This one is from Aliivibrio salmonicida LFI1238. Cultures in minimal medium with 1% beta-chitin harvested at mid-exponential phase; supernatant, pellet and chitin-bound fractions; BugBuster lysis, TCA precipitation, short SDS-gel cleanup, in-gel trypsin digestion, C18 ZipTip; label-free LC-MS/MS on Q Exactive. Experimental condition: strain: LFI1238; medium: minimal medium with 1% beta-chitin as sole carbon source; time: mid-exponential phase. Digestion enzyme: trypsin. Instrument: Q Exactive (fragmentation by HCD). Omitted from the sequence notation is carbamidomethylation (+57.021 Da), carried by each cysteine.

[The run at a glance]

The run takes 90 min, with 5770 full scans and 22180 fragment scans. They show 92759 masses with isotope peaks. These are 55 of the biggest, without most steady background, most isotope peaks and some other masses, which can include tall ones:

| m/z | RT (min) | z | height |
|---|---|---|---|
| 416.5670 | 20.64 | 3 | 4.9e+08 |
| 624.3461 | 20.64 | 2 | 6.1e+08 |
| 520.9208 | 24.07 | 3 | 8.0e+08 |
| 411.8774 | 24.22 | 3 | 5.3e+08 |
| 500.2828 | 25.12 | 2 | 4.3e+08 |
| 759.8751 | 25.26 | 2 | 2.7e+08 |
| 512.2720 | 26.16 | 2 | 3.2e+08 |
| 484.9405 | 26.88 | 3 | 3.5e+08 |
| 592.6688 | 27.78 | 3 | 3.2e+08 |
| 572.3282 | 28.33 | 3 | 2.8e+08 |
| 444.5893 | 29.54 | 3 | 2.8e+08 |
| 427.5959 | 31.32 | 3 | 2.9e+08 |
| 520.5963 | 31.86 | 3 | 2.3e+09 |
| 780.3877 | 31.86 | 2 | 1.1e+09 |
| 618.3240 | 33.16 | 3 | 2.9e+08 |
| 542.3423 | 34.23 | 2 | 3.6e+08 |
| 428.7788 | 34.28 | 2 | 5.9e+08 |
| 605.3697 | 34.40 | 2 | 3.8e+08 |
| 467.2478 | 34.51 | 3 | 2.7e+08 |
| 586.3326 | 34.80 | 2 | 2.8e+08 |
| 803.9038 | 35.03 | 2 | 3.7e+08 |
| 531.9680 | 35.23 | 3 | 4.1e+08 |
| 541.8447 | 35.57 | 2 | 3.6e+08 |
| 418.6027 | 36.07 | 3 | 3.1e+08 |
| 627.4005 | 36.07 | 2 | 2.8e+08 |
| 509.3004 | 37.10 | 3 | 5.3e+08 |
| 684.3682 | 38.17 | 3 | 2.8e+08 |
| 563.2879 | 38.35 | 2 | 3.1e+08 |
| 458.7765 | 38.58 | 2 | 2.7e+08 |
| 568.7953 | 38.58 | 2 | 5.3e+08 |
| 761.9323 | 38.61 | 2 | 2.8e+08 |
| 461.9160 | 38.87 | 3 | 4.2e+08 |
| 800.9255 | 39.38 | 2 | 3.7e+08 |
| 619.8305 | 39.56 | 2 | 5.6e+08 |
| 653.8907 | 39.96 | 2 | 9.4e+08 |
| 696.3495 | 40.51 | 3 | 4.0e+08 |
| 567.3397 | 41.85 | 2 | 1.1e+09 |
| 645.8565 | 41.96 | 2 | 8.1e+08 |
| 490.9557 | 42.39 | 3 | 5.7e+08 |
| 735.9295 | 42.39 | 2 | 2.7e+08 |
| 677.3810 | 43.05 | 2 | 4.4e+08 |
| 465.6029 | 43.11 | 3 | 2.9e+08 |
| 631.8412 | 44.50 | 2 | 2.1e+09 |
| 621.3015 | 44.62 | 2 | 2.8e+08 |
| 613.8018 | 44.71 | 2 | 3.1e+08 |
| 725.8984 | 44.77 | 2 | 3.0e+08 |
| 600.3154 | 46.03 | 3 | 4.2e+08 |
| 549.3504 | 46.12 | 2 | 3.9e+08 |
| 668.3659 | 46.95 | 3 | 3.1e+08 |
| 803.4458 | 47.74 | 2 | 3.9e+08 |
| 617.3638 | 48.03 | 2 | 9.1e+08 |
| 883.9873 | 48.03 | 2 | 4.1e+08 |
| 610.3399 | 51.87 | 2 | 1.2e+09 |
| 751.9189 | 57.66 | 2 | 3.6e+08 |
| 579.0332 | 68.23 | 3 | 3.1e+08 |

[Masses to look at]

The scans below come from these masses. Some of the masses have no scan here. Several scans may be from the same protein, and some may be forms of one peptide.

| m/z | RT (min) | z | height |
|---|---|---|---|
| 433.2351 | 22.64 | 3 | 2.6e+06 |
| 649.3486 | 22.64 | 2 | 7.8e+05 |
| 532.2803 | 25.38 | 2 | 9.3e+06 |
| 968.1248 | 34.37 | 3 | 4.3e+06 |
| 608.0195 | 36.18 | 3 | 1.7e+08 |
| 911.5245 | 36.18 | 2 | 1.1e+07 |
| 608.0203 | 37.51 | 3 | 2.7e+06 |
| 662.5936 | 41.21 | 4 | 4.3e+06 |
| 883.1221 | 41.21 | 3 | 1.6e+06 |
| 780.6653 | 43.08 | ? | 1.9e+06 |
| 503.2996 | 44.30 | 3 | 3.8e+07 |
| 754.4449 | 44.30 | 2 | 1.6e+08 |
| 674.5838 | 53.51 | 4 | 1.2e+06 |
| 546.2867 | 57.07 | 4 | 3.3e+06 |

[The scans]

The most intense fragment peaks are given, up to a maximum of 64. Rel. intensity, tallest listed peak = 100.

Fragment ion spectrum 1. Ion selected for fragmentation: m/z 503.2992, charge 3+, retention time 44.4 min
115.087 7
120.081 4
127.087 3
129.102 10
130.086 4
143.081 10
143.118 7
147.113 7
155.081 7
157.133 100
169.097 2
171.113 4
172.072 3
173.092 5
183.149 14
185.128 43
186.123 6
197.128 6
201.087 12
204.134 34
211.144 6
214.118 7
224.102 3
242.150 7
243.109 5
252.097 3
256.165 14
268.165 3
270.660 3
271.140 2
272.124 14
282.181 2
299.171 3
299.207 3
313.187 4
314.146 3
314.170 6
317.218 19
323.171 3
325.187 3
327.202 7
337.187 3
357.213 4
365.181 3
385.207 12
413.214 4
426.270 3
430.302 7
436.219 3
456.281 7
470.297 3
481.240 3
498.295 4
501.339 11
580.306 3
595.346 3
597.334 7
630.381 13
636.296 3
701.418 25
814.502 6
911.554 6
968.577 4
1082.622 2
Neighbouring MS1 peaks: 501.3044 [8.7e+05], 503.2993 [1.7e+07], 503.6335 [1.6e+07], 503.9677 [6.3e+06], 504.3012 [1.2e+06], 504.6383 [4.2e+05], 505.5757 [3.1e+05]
What each peak is: y1 147.11; y2 204.13; y3 317.22; y4 430.30; y5 501.34; y6 630.38; y7 701.42; y8 814.50; y9 911.55; y9++ 456.28; y10 968.58; y11 1082.62; b2 185.13; b3 256.17; b4 327.20; b5 426.27; b7 597.33; y1-H2O 129.10; y1-NH3 130.09; y2-H2O 186.12; y3-H2O 299.21; b7-NH3 580.31; a2 157.13; internal-AA-CO 115.09; internal-GP-CO 127.09; internal-AA 143.08; internal-AV-CO 143.12; internal-GP 155.08; internal-AV 171.11; internal-NG 172.07; internal-AE-CO 173.09; internal-PI-CO 183.15; internal-AE 201.09; internal-PI 211.14; internal-VN 214.12; internal-AAV 242.15; internal-GPI 268.17; internal-VNG 271.14; internal-AEA 272.12; internal-PIA 282.18; internal-IAE 314.17; internal-IAEA 385.21; internal-PIAEAL 595.35
Best hit: AIAAVNGPIAEALIGK [0.99]
From: Enolase (eno, B6EKL8)

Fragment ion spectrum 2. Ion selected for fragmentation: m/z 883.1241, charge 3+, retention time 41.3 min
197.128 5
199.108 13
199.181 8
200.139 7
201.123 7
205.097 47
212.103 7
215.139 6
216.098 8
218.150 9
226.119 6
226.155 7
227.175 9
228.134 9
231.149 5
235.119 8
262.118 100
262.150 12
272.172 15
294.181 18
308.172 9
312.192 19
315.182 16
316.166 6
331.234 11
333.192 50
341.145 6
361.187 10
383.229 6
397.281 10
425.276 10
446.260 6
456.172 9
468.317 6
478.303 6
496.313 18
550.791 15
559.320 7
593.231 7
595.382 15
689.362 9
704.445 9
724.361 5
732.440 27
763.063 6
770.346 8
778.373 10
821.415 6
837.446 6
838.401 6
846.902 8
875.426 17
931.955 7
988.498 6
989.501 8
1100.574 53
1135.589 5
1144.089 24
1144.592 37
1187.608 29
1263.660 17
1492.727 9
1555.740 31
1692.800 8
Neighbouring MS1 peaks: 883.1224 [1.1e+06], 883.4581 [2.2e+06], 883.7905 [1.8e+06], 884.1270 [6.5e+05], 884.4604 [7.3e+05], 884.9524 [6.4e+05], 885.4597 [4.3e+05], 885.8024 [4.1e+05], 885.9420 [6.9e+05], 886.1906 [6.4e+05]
What each peak is: y2 218.15; y3 331.23; y4 446.26; y6 689.36; y8 875.43; y10 1100.57; y10++ 550.79; y14 1555.74; y14++ 778.37; y15 1692.80; y15++ 846.90; y17++ 931.96; y18++ 988.50; y21++ 1144.09; b2 205.10; b3 262.12; b4 361.19; y2-H2O 200.14; y2-NH3 201.12; a4 333.19; internal-VP 197.13; internal-PT 199.11; internal-LI-CO 199.18; internal-TL 215.14; internal-PK 226.16; internal-LI 227.18; internal-HP 235.12; internal-PTL-H2O 294.18; internal-AVH 308.17; internal-PTL 312.19; internal-PEN 341.15; internal-LIAV 397.28; internal-PTLI 425.28; internal-PEND 456.17; internal-PTLIA 496.31; internal-PTLIAV 595.38; y21++ M+1 1144.59
Best hit: GFGVPTLIAVHPENDPKGEGWDIAK [0.99]
From: Ketol-acid reductoisomerase (NADP(+)) (ilvC, B6EP33)

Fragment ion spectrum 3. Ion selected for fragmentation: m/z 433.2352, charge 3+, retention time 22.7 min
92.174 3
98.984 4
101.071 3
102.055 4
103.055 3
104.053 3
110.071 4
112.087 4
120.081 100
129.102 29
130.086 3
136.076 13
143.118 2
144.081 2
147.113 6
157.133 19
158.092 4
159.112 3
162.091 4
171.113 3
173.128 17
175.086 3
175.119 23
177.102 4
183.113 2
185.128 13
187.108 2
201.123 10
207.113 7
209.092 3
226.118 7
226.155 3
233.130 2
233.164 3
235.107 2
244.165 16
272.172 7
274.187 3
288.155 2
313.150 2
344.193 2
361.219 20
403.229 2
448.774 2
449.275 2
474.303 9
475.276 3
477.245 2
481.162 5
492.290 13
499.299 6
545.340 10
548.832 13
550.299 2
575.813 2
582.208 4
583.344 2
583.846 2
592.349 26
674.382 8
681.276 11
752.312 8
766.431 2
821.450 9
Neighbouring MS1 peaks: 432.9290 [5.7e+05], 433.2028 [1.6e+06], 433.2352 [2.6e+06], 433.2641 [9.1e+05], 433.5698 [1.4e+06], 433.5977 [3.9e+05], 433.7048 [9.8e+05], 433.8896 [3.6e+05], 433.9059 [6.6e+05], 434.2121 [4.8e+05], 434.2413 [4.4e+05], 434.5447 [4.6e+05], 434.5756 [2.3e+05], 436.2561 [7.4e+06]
What each peak is: y1 175.12; y2 274.19; y3 361.22; y4 474.30; y5 545.34; y6 674.38; y7 821.45; y8++ 475.28; y10++ 575.81; b2 235.11; b4 477.25; y1-NH3 158.09; y3-NH3 344.19; a2 207.11; imm. E 102.06; imm. R-NH3 112.09; imm. F 120.08
Best hit: FSNKFEAISVR [0.99]
From: D-erythrose-4-phosphate dehydrogenase (epd, B6EMW1)

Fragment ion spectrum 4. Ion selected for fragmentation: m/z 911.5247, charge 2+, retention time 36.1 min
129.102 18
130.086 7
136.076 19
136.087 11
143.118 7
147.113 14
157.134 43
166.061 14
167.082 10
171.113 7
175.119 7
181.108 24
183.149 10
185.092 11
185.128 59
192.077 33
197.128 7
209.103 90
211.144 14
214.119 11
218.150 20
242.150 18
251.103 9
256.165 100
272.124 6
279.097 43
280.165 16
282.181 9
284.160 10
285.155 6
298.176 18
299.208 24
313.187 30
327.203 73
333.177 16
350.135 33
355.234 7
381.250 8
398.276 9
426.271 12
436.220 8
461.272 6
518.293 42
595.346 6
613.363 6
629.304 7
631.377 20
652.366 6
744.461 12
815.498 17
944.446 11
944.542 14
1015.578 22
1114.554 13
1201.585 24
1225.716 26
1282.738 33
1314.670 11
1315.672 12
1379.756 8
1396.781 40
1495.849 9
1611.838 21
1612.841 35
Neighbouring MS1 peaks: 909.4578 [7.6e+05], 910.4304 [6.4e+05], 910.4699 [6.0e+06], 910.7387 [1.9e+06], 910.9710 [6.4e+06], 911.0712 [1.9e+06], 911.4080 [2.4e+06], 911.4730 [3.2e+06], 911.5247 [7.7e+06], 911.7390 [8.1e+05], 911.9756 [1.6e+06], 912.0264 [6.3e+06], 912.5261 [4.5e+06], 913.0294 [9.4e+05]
Relative to scan 1, this peptide measures about 314.16 Da heavier. Recurring here: scan 1's b2, b3, b4, b5 and y1. Shifted by that mass: that scan's y2 to 518.29 (y5 here), y3 to 631.38 (y6 here), y4 to 744.46 (y7 here), y5 to 815.50 (y8 here), y6 to 944.54 (y9 here).
What each peak is: y1 147.11; y2 218.15; y3 333.18; y4 461.27; y5 518.29; y6 631.38; y7 744.46; y8 815.50; y9 944.54; y10 1015.58; y12 1225.72; y12++ 613.36; y13 1282.74; y14 1396.78; y15 1495.85; b2 185.13; b3 256.17; b4 327.20; b5 426.27; y1-H2O 129.10; y1-NH3 130.09; y14-NH3 1379.76; a2 157.13; a4 299.21; a5 398.28; internal-AV-CO 143.12; internal-AV 171.11; internal-PI-CO 183.15; internal-PI 211.14; internal-VN 214.12; internal-AAV 242.15; internal-AEA 272.12; internal-PIA 282.18; internal-AVN 285.16; internal-IAAV 355.23; internal-PIAEAL 595.35
Best hit: AIAAVNGPIAEALIGKDAK [0.99]
From: Enolase (eno, B6EKL8)
Probable co-eluting peptide: AHPSLLSGLSVEYYGAR [z=2] - y1 175.12; b2 209.10; y5 629.30; y8 944.45; y10 1114.55; y11 1201.59; y12 1314.67; y15 1611.84

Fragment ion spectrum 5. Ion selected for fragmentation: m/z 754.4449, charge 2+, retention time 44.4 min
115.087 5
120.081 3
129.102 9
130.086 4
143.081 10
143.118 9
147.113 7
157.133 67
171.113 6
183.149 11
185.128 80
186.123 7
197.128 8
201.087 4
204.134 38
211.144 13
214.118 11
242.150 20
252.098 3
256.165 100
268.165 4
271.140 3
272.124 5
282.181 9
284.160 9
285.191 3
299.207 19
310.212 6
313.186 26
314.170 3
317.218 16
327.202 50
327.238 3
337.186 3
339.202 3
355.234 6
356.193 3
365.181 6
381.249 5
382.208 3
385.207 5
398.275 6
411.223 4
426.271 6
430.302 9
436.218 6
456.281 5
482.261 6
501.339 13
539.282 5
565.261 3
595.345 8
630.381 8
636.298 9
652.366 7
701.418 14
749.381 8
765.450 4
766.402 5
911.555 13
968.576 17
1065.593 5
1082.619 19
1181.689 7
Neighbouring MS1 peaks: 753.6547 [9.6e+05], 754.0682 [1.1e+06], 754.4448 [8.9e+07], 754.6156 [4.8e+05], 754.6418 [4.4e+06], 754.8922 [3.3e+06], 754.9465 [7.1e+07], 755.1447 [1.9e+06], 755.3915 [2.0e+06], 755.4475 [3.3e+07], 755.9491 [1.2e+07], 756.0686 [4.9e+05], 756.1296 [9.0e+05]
Same neutral mass as scan 1, in a different charge state and at about the same time. Recurring here: that scan's y4, y5, y6, y7, y9, y9++, y10 and y11.
What each peak is: y1 147.11; y2 204.13; y3 317.22; y4 430.30; y5 501.34; y6 630.38; y7 701.42; y9 911.56; y9++ 456.28; y10 968.58; y11 1082.62; y12 1181.69; b2 185.13; b3 256.17; b4 327.20; b5 426.27; y1-H2O 129.10; y1-NH3 130.09; y2-H2O 186.12; y3-H2O 299.21; y11-NH3 1065.59; a2 157.13; a5 398.28; internal-AA-CO 115.09; internal-AA 143.08; internal-AV-CO 143.12; internal-AV 171.11; internal-PI-CO 183.15; internal-AE 201.09; internal-PI 211.14; internal-VN 214.12; internal-AAV 242.15; internal-GPI 268.17; internal-VNG 271.14; internal-AEA 272.12; internal-PIA 282.18; internal-IAE 314.17; internal-GPIA 339.20; internal-IAAV 355.23; internal-AAVN 356.19; internal-NGPI 382.21; internal-IAEA 385.21; internal-PIAE 411.22; internal-PIAEA 482.26; internal-PIAEAL 595.35
Best hit: AIAAVNGPIAEALIGK [0.99]
From: Enolase (eno, B6EKL8)

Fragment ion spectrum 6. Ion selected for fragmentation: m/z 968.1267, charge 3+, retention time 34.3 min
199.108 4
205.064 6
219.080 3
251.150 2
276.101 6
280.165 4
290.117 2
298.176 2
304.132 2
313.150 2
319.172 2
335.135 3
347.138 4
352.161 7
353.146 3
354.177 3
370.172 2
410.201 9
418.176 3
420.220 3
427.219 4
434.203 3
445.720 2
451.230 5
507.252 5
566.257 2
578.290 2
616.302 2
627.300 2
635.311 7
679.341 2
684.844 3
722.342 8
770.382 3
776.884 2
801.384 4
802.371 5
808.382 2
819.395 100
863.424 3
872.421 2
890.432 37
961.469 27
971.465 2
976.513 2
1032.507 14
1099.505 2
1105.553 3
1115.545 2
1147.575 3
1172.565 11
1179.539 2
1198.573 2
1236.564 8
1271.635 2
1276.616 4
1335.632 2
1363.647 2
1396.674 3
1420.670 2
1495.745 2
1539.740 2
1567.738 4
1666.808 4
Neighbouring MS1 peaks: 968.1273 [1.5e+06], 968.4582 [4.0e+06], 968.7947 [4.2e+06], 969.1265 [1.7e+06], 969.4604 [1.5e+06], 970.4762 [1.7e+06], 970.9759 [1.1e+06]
What each peak is: y3 319.17; y4 420.22; y5 507.25; y6 578.29; y7 635.31; y8 722.34; y9 819.40; y9++ 410.20; y10 890.43; y10++ 445.72; y11 961.47; y12 1032.51; y13 1179.54; y14 1236.56; y15 1335.63; b4 370.17; b11 1147.58; b12 1276.62; b13 1363.65; b14 1420.67; b15 1567.74; b16 1666.81; b25++ 1198.57; y9-H2O 801.38; y9-NH3 802.37; y10-H2O 872.42; y13-CH4SO 1115.55; y14-CH4SO 1172.57; y15-CH4SO 1271.64; b4-H2O 352.16; b4-NH3 353.15; b5-H2O 451.23; a15 1539.74; internal-PT 199.11; internal-GM[+15.9949] 205.06; internal-M[+15.9949]A 219.08; internal-HL 251.15; internal-GM[+15.9949]A 276.10; internal-PTV-H2O 280.17; internal-M[+15.9949]AA 290.12; internal-PTV 298.18; internal-VGM[+15.9949] 304.13; internal-NPT 313.15; internal-GM[+15.9949]AA 347.14; internal-PTVE 427.22; internal-PTVEAE 627.30
Best hit: GNPTVEAEVHLESGFVGM[+15.9949]AAAPSGASTGSR [0.99]
From: Enolase (eno, B6EKL8)

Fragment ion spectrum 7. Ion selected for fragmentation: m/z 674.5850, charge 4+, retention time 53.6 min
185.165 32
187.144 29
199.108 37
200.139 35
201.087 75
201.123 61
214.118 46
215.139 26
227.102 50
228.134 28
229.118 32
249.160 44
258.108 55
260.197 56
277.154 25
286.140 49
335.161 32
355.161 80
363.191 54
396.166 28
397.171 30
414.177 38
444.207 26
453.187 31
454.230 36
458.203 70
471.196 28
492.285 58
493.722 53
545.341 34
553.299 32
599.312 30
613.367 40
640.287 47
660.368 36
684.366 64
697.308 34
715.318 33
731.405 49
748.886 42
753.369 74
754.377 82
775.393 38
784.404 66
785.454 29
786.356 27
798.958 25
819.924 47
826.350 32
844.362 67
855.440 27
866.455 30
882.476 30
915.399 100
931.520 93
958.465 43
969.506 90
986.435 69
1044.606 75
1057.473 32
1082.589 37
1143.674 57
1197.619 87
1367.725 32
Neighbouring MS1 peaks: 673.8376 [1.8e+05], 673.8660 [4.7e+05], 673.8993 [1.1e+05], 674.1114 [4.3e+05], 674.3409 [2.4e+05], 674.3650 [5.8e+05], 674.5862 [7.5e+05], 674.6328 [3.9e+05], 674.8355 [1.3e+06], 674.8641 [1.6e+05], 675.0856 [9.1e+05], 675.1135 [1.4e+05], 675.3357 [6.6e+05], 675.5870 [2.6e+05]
What each peak is: y2 260.20; y4 492.29; y6 754.38; y7 882.48; y8 969.51; y9 1082.59; y10 1197.62; y10++ 599.31; y12 1367.73; y12++ 684.37; y13++ 748.89; y14++ 784.40; y15++ 819.92; y16++ 855.44; b3 414.18; b4 471.20; b6 715.32; b7 844.36; b8 915.40; b8++ 458.20; b9 986.44; b9++ 493.72; b10 1057.47; y14-H2O++ 775.39; b3-H2O 396.17; b4-H2O 453.19; b6-H2O 697.31; b7-H2O 826.35; internal-EA 201.09; internal-IS 201.12; internal-AAA 214.12; internal-ID 229.12; internal-AEG 258.11; internal-GID 286.14
Best hit: EFHGPFEAAAAAEGIDISKFDTMLK [0.99]
From: Uncharacterized protein (VSAL_II0585, B6ERK6)
Probable co-eluting peptide: M[+15.9949]INHQILETPEQVVISLADELKR [z=4] - y4 545.34; b5 640.29; y5 660.37; y6 731.41; b6 753.37; b7 866.46; y8 931.52; y9 1044.61; y10 1143.67

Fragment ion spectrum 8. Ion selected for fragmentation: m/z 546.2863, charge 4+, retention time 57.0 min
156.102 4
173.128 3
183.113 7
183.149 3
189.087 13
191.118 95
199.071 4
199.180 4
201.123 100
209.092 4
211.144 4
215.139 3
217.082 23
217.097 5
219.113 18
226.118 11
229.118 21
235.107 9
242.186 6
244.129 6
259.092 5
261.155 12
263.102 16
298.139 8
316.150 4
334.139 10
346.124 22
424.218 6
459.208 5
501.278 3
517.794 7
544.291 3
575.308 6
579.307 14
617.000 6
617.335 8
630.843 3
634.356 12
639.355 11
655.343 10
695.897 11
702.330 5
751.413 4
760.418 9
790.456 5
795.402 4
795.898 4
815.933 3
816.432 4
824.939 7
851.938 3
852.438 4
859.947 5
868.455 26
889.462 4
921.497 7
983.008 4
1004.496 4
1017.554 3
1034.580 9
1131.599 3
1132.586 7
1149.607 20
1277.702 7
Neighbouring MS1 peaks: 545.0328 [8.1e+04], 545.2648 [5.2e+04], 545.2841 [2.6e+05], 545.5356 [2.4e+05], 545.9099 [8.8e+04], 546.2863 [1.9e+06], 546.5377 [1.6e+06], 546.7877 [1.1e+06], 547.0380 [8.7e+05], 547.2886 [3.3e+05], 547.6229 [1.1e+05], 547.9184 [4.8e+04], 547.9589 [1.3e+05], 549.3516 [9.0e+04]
What each peak is: y2 261.16; y3 424.22; y5 634.36; y6 790.46; y7 921.50; y8 1034.58; y8++ 517.79; y9 1149.61; y9++ 575.31; y10 1277.70; y10++ 639.36; y11++ 695.90; y12++ 760.42; y13++ 824.94; y14++ 868.46; y14+++ 579.31; y15+++ 617.00; y16+++ 655.34; b2 219.11; b3 334.14; y2-NH3 244.13; y5-NH3 617.34; y8-NH3 1017.55; y9-H2O 1131.60; y9-NH3 1132.59; y10-NH3++ 630.84; y12-H2O++ 751.41; y13-H2O++ 815.93; y13-NH3++ 816.43; y14-NH3++ 859.95; a2 191.12; internal-LS-CO 173.13; internal-LS-H2O 183.11; internal-PL-CO 183.15; internal-SE-CO 189.09; internal-SE-H2O 199.07; internal-LS 201.12; internal-PL 211.14; internal-SE 217.08; internal-DL 229.12; internal-FD-CO 235.11; internal-LK 242.19; internal-EE 259.09; internal-FD 263.10; internal-DLS-H2O 298.14; internal-DLS 316.15; internal-SEE 346.12; internal-LSEE 459.21
Best hit: AFDLSEELKDLMRPLYNK [0.99]
From: Ketol-acid reductoisomerase (NADP(+)) (ilvC, B6EP33)

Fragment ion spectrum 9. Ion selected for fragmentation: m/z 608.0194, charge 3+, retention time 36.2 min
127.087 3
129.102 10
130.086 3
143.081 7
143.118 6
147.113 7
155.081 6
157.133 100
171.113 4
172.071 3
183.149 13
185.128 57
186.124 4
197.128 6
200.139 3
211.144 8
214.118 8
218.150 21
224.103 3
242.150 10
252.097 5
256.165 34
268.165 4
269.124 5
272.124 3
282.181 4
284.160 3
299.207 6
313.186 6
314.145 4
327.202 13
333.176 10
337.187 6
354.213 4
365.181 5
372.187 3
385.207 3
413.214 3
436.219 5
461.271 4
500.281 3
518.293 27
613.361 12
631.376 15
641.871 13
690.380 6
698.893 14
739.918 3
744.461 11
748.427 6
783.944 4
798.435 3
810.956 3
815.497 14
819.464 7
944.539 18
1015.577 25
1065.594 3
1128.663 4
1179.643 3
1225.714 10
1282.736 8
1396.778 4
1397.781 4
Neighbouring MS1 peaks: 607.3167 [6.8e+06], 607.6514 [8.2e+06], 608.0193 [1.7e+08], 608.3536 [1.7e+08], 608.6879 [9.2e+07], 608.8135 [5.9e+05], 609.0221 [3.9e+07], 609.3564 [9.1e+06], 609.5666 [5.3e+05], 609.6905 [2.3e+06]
The same neutral mass as scan 4, in a different charge state and at about the same time. Shared peaks include that scan's y7, y8, y9, y10, y12, y12++, y13 and y14.
What each peak is: y1 147.11; y2 218.15; y3 333.18; y4 461.27; y5 518.29; y6 631.38; y7 744.46; y8 815.50; y9 944.54; y10 1015.58; y11 1128.66; y12 1225.71; y12++ 613.36; y13 1282.74; y13++ 641.87; y14 1396.78; y14++ 698.89; y15++ 748.43; y16++ 783.94; y17++ 819.46; b2 185.13; b3 256.17; b4 327.20; y1-H2O 129.10; y1-NH3 130.09; y2-H2O 200.14; y5-H2O 500.28; y14-NH3++ 690.38; y15-NH3++ 739.92; y17-NH3++ 810.96; a2 157.13; a4 299.21; internal-GP-CO 127.09; internal-AA 143.08; internal-AV-CO 143.12; internal-GP 155.08; internal-AV 171.11; internal-NG 172.07; internal-PI-CO 183.15; internal-GK 186.12; internal-PI 211.14; internal-VN 214.12; internal-AAV 242.15; internal-GPI 268.17; internal-NGP 269.12; internal-AEA 272.12; internal-PIA 282.18; internal-GKDA 372.19; internal-IAEA 385.21; y14 M+1 1397.78
Best hit: AIAAVNGPIAEALIGKDAK [0.99]
From: Enolase (eno, B6EKL8)

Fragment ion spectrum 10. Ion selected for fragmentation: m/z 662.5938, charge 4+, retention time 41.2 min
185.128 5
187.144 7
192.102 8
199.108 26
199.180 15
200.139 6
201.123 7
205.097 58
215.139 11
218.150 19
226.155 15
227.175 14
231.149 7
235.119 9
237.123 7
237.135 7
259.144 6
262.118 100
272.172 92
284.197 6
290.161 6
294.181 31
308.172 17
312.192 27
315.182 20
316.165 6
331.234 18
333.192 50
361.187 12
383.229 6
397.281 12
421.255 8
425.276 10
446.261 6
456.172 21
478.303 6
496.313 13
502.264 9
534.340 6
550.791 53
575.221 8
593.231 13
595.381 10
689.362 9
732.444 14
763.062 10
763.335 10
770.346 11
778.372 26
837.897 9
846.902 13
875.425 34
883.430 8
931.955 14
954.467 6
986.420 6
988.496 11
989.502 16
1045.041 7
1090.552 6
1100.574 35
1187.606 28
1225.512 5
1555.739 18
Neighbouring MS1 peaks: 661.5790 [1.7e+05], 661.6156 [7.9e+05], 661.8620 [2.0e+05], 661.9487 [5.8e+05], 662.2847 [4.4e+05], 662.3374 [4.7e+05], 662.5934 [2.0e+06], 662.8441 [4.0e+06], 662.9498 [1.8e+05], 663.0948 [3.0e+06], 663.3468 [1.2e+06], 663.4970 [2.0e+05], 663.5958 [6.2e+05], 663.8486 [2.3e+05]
Same neutral mass as scan 2, in a different charge state and at about the same time. Recurring here: that scan's y8, y10, y10++, y14, y14++, y15++, y17++ and y18++.
What each peak is: y2 218.15; y3 331.23; y4 446.26; y6 689.36; y8 875.43; y9++ 502.26; y10 1100.57; y10++ 550.79; y14 1555.74; y14++ 778.37; y15++ 846.90; y17++ 931.96; y18++ 988.50; y19++ 1045.04; y21+++ 763.06; b2 205.10; b3 262.12; b4 361.19; y2-H2O 200.14; y2-NH3 201.12; y15-H2O++ 837.90; a4 333.19; internal-IA 185.13; internal-TL-CO 187.14; internal-PT 199.11; internal-LI-CO 199.18; internal-TL 215.14; internal-PK 226.16; internal-LI 227.18; internal-HP 235.12; internal-VH 237.14; internal-IAV 284.20; internal-PTL-H2O 294.18; internal-AVH 308.17; internal-PTL 312.19; internal-LIAV 397.28; internal-IAVH 421.26; internal-PTLI 425.28; internal-PEND 456.17; internal-PTLIA 496.31; internal-PTLIAV 595.38
Best hit: GFGVPTLIAVHPENDPKGEGWDIAK [0.99]
From: Ketol-acid reductoisomerase (NADP(+)) (ilvC, B6EP33)

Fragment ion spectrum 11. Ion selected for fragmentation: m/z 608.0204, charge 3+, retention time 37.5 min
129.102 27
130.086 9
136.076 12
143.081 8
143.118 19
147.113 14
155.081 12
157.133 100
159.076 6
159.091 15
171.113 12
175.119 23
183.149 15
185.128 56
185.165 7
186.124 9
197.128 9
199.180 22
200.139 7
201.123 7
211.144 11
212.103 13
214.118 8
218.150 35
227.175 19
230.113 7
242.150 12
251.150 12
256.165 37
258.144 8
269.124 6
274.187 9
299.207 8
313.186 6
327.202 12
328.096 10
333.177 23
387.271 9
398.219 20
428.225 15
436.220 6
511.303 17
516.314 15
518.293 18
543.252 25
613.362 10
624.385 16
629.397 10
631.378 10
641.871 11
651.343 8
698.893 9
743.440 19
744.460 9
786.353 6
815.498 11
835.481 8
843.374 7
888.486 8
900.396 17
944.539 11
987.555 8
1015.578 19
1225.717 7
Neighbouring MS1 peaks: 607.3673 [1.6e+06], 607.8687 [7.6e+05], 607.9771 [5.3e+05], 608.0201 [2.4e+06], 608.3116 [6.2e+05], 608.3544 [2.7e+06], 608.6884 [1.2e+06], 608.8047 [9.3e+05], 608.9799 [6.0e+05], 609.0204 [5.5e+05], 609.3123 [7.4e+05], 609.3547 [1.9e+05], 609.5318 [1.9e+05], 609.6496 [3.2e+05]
The same precursor as scan 9. Shared peaks include scan 9's y7, y8, y9, y10, y12, y12++, y13++ and y14++.
What each peak is: y1 147.11; y2 218.15; y3 333.18; y5 518.29; y6 631.38; y7 744.46; y8 815.50; y9 944.54; y10 1015.58; y12 1225.72; y12++ 613.36; y13++ 641.87; y14++ 698.89; b2 185.13; b3 256.17; b4 327.20; y1-H2O 129.10; y1-NH3 130.09; y2-H2O 200.14; y2-NH3 201.12; a2 157.13; a4 299.21; internal-AA 143.08; internal-AV-CO 143.12; internal-GP 155.08; internal-AV 171.11; internal-PI-CO 183.15; internal-GK 186.12; internal-LI-CO 199.18; internal-PI 211.14; internal-VN 214.12; internal-LI 227.18; internal-AAV 242.15; internal-NGP 269.12
Best hit: AIAAVNGPIAEALIGKDAK [0.99]
From: Enolase (eno, B6EKL8)

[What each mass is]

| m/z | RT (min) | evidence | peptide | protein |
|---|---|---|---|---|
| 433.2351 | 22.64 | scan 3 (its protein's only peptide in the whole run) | FSNKFEAISVR | epd (rests on one peptide) |
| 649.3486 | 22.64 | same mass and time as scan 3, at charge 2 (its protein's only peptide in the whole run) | FSNKFEAISVR | epd (rests on one peptide) |
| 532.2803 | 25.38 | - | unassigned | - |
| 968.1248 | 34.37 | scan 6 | GNPTVEAEVHLESGFVGM[+15.9949]AAAPSGASTGSR | eno |
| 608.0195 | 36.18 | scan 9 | AIAAVNGPIAEALIGKDAK | eno |
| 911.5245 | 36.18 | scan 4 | AIAAVNGPIAEALIGKDAK | eno |
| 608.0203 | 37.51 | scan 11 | AIAAVNGPIAEALIGKDAK | eno |
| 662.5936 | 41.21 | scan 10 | GFGVPTLIAVHPENDPKGEGWDIAK | ilvC |
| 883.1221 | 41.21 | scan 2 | GFGVPTLIAVHPENDPKGEGWDIAK | ilvC |
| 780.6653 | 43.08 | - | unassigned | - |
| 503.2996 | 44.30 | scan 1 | AIAAVNGPIAEALIGK | eno |
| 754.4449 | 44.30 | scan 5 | AIAAVNGPIAEALIGK | eno |
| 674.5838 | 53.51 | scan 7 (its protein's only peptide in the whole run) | EFHGPFEAAAAAEGIDISKFDTMLK | Uncharacterized protein (B6ERK6) (rests on one peptide) |
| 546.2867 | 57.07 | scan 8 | AFDLSEELKDLMRPLYNK | ilvC |

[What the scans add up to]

- Scans 1, 4, 5, 6, 9 and 11: 3 peptides of Enolase (eno, B6EKL8). These scans cover residues 17-46 and 67-85 of its 432 residues.
- Scans 2, 8 and 10: 2 peptides of Ketol-acid reductoisomerase (NADP(+)) (ilvC, B6EP33). These scans cover residues 168-192 and 285-302 of its 494 residues.